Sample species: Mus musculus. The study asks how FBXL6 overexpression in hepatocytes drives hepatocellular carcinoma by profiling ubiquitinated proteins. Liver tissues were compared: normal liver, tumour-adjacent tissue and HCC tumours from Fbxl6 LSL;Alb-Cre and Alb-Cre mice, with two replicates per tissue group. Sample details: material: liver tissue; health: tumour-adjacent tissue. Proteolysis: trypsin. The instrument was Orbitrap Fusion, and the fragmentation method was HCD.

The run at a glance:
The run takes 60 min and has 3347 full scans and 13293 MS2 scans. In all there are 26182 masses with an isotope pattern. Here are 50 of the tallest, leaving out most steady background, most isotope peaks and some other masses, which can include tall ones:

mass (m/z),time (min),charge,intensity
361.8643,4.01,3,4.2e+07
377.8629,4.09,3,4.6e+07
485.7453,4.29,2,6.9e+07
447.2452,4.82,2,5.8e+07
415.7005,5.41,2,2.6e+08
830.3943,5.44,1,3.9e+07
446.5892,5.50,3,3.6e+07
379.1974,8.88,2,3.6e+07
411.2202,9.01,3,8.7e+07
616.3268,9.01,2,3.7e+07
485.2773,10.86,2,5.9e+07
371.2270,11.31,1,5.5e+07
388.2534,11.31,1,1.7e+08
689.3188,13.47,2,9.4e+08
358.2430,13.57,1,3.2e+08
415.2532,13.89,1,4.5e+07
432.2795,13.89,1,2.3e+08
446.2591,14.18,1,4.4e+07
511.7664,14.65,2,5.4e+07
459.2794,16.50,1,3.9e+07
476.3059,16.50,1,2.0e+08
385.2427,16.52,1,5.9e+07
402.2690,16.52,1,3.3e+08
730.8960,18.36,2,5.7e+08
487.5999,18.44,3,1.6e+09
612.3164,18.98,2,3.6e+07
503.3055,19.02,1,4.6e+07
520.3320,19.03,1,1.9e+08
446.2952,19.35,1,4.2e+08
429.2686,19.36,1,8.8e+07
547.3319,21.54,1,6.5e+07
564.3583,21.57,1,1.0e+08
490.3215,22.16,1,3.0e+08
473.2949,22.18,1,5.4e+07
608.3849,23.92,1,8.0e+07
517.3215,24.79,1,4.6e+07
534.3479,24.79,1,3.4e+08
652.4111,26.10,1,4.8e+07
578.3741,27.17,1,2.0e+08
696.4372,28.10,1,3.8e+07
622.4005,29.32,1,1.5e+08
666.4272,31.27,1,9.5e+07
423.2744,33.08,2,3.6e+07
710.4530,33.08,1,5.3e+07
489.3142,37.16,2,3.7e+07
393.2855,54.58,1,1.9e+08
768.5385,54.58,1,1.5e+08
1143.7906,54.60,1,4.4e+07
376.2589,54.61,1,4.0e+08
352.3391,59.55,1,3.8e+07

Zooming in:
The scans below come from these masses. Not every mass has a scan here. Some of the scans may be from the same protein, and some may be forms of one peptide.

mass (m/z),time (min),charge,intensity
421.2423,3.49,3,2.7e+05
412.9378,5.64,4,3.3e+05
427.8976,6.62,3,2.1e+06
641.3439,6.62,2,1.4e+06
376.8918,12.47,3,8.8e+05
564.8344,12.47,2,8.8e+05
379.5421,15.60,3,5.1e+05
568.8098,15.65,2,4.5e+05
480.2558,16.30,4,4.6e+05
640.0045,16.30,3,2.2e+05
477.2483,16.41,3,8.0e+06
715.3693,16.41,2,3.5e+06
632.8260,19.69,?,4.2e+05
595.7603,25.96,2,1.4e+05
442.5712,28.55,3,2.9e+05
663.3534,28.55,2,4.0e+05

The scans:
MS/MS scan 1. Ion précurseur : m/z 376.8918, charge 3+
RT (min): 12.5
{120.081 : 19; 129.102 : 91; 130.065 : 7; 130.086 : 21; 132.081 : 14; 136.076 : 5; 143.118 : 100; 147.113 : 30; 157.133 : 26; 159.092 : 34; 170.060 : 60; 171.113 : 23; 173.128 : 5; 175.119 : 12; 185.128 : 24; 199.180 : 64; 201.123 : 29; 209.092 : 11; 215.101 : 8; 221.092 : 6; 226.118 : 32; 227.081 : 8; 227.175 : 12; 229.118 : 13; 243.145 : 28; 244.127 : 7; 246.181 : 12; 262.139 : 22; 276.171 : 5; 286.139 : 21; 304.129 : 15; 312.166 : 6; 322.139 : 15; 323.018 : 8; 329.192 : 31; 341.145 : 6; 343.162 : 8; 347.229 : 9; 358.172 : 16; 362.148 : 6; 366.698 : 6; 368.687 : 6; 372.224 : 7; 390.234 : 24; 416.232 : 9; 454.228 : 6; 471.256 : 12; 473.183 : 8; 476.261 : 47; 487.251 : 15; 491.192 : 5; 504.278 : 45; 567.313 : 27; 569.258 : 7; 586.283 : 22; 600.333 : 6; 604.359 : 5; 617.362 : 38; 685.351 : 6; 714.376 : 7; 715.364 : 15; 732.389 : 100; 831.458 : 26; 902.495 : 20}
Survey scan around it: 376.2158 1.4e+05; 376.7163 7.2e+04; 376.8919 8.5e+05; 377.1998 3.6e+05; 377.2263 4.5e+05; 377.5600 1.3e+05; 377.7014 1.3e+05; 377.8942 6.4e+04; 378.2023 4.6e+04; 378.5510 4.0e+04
Explained peaks: 147.113 is y1 +K, 262.139 is y2 +D, 390.234 is y3 +K, 504.278 is y4 +N, 617.362 is y5 +I, 732.389 is y6 +D, 366.698 is y6++, 831.458 is y7 +V, 416.232 is y7++, 902.495 is y8 +A, 227.175 is b2 +II, 129.102 is y1-H2O, 130.086 is y1-NH3, 244.127 is y2-H2O, 372.224 is y3-H2O, 487.251 is y4-NH3, 600.333 is y5-NH3, 714.376 is y6-H2O, 715.364 is y6-NH3, 199.180 is a2, 286.139 is int AVD, 343.162 is int DIN, 358.172 is int NKD, 471.256 is int DINK
Top hit: IIAVDINKDK
Reliability: 98%

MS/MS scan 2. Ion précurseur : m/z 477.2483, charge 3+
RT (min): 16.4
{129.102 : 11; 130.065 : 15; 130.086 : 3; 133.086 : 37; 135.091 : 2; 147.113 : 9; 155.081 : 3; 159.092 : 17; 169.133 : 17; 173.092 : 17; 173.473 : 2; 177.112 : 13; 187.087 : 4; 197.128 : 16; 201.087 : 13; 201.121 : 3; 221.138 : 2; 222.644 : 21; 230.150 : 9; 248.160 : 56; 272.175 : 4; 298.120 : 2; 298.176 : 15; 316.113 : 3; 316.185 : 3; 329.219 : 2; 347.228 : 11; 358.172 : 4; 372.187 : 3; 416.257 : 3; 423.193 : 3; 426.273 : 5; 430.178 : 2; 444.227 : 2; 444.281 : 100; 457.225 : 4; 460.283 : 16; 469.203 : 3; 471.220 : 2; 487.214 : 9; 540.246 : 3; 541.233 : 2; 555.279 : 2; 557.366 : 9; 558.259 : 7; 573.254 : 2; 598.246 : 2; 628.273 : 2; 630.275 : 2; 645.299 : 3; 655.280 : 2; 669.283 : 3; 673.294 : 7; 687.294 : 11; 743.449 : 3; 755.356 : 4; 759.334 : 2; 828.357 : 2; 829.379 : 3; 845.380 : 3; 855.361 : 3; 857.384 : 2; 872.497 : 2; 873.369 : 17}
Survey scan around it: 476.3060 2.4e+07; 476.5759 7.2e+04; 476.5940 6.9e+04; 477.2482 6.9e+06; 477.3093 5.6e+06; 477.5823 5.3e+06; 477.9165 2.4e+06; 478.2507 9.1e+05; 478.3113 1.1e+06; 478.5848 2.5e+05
Explained peaks: 147.113 is y1 +K, 248.160 is y2 +T, 347.228 is y3 +V, 444.281 is y4 +P, 222.644 is y4++, 557.366 is y5 +I, 743.449 is y6 +W, 201.087 is b2 +AE, 316.113 is b3 +D, 687.294 is b5 +K[GG]E, 873.369 is b6 +W, 129.102 is y1-H2O, 130.086 is y1-NH3, 230.150 is y2-H2O, 329.219 is y3-H2O, 426.273 is y4-H2O, 540.246 is b4-H2O, 669.283 is b5-H2O, 855.361 is b6-H2O, 173.092 is a2, 845.380 is a6, 169.133 is int PV-CO, 197.128 is int PV, 298.176 is int PVT, 358.172 is int DK[GG], 372.187 is int K[GG]E, 469.203 is int EDK[GG]-H2O, 487.214 is int EDK[GG], 673.294 is int DK[GG]EW, 159.092 is imm(W)
Top hit: AEDK[GG]EWIPVTK
Reliability: 99%

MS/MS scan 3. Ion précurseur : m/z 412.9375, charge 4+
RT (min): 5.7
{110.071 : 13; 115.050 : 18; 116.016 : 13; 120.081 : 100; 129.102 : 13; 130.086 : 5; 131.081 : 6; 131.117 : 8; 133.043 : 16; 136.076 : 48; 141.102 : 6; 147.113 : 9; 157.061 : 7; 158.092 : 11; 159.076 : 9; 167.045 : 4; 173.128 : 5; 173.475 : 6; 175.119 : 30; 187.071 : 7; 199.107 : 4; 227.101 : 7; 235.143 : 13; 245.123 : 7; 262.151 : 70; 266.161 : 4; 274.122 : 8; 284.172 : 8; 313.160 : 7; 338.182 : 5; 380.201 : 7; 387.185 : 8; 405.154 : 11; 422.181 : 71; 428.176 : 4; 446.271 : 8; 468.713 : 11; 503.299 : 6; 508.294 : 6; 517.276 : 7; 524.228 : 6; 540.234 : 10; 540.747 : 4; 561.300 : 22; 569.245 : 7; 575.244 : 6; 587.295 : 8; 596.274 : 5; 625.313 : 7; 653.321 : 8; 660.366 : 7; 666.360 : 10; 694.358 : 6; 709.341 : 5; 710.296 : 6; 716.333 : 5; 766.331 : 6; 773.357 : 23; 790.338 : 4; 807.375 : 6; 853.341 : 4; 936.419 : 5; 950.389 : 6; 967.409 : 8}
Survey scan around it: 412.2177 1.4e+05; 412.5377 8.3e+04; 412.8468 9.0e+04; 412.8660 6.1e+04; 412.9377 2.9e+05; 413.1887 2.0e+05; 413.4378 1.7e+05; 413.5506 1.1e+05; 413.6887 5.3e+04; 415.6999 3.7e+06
Explained peaks: 175.119 is y1 +R, 262.151 is y2 +S, 422.181 is y3 +C[Carbamidomethyl], 569.245 is y4 +F, 274.122 is b2 +IC[Carbamidomethyl], 653.321 is b4 +K[GG]H, 540.747 is b8++, 158.092 is y1-NH3, 245.123 is y2-NH3, 405.154 is y3-NH3, 199.107 is int PE-CO, 227.101 is int PE, 380.201 is int K[GG]H, 428.176 is int PESN, 540.234 is int C[Carbamidomethyl]K[GG]H, 575.244 is int PESNF, 110.071 is imm(H), 120.081 is imm(F), 133.043 is imm(C(cam))
Top hit: IC[Carbamidomethyl]K[GG]HPESNFC[Carbamidomethyl]SR
Reliability: 99%

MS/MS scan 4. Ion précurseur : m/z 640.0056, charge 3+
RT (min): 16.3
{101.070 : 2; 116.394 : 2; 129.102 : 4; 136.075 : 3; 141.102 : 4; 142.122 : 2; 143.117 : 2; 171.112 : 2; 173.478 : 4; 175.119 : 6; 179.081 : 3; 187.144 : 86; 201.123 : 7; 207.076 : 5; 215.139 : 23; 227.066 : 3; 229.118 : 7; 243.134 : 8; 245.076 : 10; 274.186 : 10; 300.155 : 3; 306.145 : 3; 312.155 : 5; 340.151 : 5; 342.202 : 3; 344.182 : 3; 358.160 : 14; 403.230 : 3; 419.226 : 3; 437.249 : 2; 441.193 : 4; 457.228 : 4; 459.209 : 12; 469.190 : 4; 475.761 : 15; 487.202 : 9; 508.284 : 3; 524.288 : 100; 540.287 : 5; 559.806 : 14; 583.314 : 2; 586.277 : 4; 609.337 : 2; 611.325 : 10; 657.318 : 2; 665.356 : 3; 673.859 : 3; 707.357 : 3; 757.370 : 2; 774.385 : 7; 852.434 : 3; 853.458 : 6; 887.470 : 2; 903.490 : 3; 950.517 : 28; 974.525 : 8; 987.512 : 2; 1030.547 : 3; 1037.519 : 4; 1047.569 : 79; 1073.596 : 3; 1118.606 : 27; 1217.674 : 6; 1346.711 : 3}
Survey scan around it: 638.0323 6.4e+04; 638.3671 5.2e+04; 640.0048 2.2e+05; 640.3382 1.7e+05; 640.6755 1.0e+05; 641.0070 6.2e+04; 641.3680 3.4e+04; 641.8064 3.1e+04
Explained peaks: 175.119 is y1 +R, 274.186 is y2 +V, 403.230 is y3 +E, 540.287 is y4 +H, 611.325 is y5 +A, 853.458 is y6 +K[GG], 950.517 is y7 +P, 475.761 is y7++, 1047.569 is y8 +P, 524.288 is y8++, 1118.606 is y9 +A, 559.806 is y9++, 1217.674 is y10 +V, 609.337 is y10++, 1346.711 is y11 +E, 673.859 is y11++, 852.434 is y14++ +EDI, 215.139 is b2 +TI, 344.182 is b3 +E, 459.209 is b4 +D, 1030.547 is y8-NH3, 665.356 is y11-NH3++, 441.193 is b4-H2O, 187.144 is a2, 143.117 is int VA-CO, 171.112 is int VA, 201.123 is int DI-CO, 227.066 is int ED-H2O, 229.118 is int DI, 243.134 is int IE, 245.076 is int ED, 300.155 is int EVA, 340.151 is int IED-H2O, 342.202 is int IEV, 358.160 is int IED, 437.249 is int PPK[GG], 457.228 is int DIEV, 487.202 is int EDIE, 508.284 is int APPK[GG], 774.385 is int PPK[GG]AHE
Top hit: TIEDIEVAPPK[GG]AHEVR
Reliability: 99%

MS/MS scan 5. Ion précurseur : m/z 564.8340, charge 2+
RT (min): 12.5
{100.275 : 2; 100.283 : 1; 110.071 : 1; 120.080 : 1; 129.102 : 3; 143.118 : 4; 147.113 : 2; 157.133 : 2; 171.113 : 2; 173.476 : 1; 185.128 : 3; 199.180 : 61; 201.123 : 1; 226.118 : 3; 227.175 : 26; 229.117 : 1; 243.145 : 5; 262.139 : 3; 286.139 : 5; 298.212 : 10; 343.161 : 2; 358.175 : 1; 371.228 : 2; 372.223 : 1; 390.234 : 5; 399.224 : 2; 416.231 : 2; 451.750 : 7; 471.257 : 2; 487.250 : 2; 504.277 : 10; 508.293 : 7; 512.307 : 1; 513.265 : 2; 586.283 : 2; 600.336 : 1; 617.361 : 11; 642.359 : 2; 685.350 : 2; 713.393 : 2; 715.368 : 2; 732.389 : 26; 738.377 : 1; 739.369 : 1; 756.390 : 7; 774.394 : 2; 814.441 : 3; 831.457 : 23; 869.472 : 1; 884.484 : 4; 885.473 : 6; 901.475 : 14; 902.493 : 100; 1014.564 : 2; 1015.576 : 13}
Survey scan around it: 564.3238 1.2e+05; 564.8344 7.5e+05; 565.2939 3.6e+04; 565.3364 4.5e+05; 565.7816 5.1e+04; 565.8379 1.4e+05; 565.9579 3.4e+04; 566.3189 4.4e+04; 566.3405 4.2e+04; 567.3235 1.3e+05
Same neutral mass as scan 1, in a different charge state and at about the same time. Shared peaks include that scan's y2, y3, y4, y5, y6, y7, y7++ and y8.
Explained peaks: 147.113 is y1 +K, 262.139 is y2 +D, 390.234 is y3 +K, 504.277 is y4 +N, 617.361 is y5 +I, 732.389 is y6 +D, 831.457 is y7 +V, 416.231 is y7++, 902.493 is y8 +A, 451.750 is y8++, 1015.576 is y9 +I, 508.293 is y9++, 227.175 is b2 +II, 298.212 is b3 +A, 512.307 is b5 +VD, 129.102 is y1-H2O, 372.223 is y3-H2O, 487.250 is y4-NH3, 600.336 is y5-NH3, 715.368 is y6-NH3, 884.484 is y8-H2O, 885.473 is y8-NH3, 199.180 is a2, 143.118 is int AV-CO, 157.133 is int IA-CO, 171.113 is int AV, 185.128 is int IA, 201.123 is int DI-CO, 229.117 is int DI, 243.145 is int NK, 286.139 is int AVD, 343.161 is int DIN, 358.175 is int NKD, 399.224 is int IAVD, 471.257 is int DINK
Top hit: IIAVDINKDK
Reliability: 99%

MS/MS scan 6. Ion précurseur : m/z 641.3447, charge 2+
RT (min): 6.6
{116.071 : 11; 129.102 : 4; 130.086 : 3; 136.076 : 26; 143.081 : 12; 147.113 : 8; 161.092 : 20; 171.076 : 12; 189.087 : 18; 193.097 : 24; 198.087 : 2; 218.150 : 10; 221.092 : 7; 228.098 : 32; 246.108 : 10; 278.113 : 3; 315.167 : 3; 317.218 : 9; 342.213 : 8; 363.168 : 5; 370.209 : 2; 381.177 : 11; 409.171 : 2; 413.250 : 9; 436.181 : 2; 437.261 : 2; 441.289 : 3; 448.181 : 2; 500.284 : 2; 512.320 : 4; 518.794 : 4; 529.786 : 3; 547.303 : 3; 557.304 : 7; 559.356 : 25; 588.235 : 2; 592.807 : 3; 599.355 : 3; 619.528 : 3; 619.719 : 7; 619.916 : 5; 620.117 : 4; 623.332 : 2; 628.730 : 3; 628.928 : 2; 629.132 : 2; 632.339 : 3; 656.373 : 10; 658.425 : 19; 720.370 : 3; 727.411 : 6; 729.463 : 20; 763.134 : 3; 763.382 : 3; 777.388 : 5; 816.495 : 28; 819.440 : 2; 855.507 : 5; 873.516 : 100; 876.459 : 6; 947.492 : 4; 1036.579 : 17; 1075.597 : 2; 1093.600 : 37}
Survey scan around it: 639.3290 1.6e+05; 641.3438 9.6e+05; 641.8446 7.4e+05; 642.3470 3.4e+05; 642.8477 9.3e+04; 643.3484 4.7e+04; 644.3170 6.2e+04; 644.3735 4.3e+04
Explained peaks: 147.113 is y1 +K, 218.150 is y2 +A, 317.218 is y3 +V, 559.356 is y4 +K[GG], 658.425 is y5 +V, 729.463 is y6 +A, 816.495 is y7 +S, 873.516 is y8 +G, 437.261 is y8++, 1036.579 is y9 +Y, 518.794 is y9++, 1093.600 is y10 +G, 547.303 is y10++, 189.087 is b2 +ST, 246.108 is b3 +G, 409.171 is b4 +Y, 129.102 is y1-H2O, 130.086 is y1-NH3, 855.507 is y8-H2O, 1075.597 is y10-H2O, 171.076 is b2-H2O, 228.098 is b3-H2O, 448.181 is b5-H2O, 161.092 is a2, 381.177 is a4, 632.339 is parent-H2O++, 193.097 is int GY-CO, 221.092 is int GY, 278.113 is int GYG, 315.167 is int GSAV, 342.213 is int VK[GG], 413.250 is int AVK[GG], 500.284 is int SAVK[GG], 512.320 is int AVK[GG]V, 136.076 is imm(Y)
Top hit: STGYGSAVK[GG]VAK
Reliability: 99%

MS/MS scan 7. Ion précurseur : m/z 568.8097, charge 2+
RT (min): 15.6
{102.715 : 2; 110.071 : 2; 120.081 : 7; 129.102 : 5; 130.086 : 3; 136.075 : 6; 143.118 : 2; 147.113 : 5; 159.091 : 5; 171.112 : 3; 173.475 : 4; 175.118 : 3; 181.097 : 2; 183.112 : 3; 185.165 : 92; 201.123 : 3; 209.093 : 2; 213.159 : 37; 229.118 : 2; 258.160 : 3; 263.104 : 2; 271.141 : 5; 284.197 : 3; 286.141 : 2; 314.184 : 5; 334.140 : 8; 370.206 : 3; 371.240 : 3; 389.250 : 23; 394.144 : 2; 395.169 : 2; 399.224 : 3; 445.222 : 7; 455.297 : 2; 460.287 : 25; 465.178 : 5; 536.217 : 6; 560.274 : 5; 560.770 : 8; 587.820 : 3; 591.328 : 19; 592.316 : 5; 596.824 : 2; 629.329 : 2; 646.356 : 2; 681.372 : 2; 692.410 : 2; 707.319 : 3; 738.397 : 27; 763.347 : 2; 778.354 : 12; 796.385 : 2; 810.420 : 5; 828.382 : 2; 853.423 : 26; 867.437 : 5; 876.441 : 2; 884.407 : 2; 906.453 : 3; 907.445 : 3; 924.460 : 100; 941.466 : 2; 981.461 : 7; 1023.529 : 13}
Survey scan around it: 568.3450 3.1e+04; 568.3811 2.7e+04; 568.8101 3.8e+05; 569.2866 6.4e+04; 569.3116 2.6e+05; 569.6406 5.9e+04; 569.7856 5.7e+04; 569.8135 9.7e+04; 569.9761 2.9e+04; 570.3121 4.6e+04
Explained peaks: 147.113 is y1 +K, 389.250 is y2 +K[GG], 460.287 is y3 +A, 591.328 is y4 +M, 738.397 is y5 +F, 853.423 is y6 +D, 924.460 is y7 +A, 1023.529 is y8 +V, 213.159 is b2 +LV, 284.197 is b3 +A, 399.224 is b4 +D, 129.102 is y1-H2O, 130.086 is y1-NH3, 371.240 is y2-H2O, 906.453 is y7-H2O, 185.165 is a2, 143.118 is int VA-CO, 171.112 is int VA, 263.104 is int DF, 286.141 is int VAD, 314.184 is int AK[GG], 334.140 is int ADF, 394.144 is int DFM, 445.222 is int MAK[GG], 465.178 is int ADFM, 120.081 is imm(F)
Top hit: LVADFMAK[GG]K
Reliability: 99%

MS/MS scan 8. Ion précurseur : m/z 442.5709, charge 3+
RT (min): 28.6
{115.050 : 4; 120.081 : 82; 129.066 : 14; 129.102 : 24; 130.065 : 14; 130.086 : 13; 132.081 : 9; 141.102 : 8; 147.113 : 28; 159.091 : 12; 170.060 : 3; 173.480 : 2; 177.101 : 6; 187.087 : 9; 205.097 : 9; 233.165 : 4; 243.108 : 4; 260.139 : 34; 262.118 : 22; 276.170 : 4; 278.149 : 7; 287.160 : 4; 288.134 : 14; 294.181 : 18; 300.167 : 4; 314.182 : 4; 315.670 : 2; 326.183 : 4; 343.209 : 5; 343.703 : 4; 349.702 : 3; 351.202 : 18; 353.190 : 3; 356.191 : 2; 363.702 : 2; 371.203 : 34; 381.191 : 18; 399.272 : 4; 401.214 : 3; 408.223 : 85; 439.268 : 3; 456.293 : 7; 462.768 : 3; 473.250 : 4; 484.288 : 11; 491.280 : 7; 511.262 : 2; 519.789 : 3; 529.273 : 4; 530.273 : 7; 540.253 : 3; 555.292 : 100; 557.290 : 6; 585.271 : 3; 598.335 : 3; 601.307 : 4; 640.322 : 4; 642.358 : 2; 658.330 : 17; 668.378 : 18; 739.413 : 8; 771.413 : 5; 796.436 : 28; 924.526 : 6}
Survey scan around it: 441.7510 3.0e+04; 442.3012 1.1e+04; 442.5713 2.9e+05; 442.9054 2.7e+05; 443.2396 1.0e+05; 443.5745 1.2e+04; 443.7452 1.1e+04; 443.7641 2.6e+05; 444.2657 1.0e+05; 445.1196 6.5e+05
Explained peaks: 147.113 is y1 +K, 294.181 is y2 +F, 351.202 is y3 +G, 408.223 is y4 +G, 555.292 is y5 +F, 278.149 is y5++, 668.378 is y6 +I, 739.413 is y7 +A, 796.436 is y8 +G, 519.789 is y9++ +K[GG], 288.134 is b2 +TW, 530.273 is b3 +K[GG], 658.330 is b5 +GA, 771.413 is b6 +I, 129.102 is y1-H2O, 130.086 is y1-NH3, 276.170 is y2-H2O, 640.322 is b5-H2O, 260.139 is a2, 115.050 is int GG, 129.066 is int GA, 177.101 is int FG-CO, 205.097 is int FG, 262.118 is int FGG, 300.167 is int K[GG]G, 371.203 is int K[GG]GA, 484.288 is int K[GG]GAI, 120.081 is imm(F), 159.091 is imm(W)
Top hit: TWK[GG]GAIFGGFK
Reliability: 99%

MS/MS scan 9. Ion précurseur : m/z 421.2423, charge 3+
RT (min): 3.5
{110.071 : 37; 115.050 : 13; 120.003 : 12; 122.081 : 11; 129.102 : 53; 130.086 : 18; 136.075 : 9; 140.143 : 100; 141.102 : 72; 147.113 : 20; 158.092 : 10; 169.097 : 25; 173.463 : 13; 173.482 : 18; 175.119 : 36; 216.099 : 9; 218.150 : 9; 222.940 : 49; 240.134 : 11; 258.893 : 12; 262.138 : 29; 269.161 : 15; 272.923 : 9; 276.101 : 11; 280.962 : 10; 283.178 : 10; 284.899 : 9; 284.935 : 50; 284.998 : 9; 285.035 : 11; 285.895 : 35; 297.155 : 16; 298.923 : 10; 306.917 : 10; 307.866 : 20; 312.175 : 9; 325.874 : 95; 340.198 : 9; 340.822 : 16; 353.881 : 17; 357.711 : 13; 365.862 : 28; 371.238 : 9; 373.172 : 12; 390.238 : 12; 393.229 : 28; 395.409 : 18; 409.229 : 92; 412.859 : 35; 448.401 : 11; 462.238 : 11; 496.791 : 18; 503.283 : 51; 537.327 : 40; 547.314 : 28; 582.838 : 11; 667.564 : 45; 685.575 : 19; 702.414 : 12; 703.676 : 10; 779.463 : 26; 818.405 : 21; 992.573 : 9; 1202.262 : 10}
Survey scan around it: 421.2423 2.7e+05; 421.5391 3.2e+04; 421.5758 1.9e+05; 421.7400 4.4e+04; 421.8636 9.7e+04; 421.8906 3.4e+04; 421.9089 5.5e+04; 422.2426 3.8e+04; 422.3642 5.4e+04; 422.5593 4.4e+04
Explained peaks: 175.119 is y1 +R, 312.175 is y2 +H, 409.229 is y3 +P, 537.327 is y4 +K, 779.463 is y5 +K[GG], 390.238 is y5++, 992.573 is y8 +GGV, 496.791 is y8++, 547.314 is y9++ +T, 582.838 is y10++ +A, 169.097 is b2 +PA, 158.092 is y1-NH3, 141.102 is a2, 216.099 is int TGG, 110.071 is imm(H)
Top hit: PATGGVK[GG]KPHR
Reliability: 98%

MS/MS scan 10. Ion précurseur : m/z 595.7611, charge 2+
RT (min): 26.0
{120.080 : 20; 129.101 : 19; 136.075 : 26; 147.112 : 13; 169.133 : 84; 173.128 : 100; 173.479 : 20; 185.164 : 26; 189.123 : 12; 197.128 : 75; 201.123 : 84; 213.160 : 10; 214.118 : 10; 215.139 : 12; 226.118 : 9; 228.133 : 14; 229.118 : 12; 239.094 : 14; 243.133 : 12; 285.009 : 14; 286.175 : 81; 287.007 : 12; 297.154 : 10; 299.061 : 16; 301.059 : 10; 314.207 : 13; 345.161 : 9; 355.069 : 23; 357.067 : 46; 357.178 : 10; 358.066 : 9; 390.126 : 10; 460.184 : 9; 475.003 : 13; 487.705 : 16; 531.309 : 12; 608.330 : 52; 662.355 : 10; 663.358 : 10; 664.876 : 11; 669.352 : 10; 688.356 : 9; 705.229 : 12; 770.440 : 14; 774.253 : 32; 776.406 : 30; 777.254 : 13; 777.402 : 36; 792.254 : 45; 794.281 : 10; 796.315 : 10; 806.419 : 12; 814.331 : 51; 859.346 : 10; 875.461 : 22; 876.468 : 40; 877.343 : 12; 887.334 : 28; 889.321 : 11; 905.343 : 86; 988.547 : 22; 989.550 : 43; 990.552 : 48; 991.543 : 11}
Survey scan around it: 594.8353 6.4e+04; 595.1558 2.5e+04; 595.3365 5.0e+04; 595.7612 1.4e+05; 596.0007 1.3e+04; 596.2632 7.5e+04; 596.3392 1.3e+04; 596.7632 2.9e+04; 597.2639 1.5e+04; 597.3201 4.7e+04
Explained peaks: nothing assigned
Top hit: unidentified

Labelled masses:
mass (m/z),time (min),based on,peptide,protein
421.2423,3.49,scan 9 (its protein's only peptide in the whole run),PATGGVK[GG]KPHR,H3c1 (or a close relative) (rests on one peptide)
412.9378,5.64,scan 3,IC[Carbamidomethyl]K[GG]HPESNFC[Carbamidomethyl]SR,Adh1
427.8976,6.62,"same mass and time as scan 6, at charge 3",STGYGSAVK[GG]VAK,Adh1
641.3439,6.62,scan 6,STGYGSAVK[GG]VAK,Adh1
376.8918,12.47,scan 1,IIAVDINKDK,Adh1
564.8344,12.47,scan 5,IIAVDINKDK,Adh1
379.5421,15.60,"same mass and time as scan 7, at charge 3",LVADFMAK[GG]K,Adh1
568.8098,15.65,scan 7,LVADFMAK[GG]K,Adh1
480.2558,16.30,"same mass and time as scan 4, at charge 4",TIEDIEVAPPK[GG]AHEVR,Adh1
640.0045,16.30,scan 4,TIEDIEVAPPK[GG]AHEVR,Adh1
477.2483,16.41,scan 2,AEDK[GG]EWIPVTK,Rps2
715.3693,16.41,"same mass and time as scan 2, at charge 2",AEDK[GG]EWIPVTK,Rps2
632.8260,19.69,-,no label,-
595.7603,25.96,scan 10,no label,-
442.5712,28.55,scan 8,TWK[GG]GAIFGGFK,Adh1
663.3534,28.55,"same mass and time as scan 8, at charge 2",TWK[GG]GAIFGGFK,Adh1

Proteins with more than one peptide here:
- Scans 1, 3, 4, 5, 6, 7 and 8: 6 peptides of Alcohol dehydrogenase 1 (Adh1, P00329). These scans cover residues 23-38, 103-114, 178-189, 220-229, 314-324 and 332-340 of its 375 residues.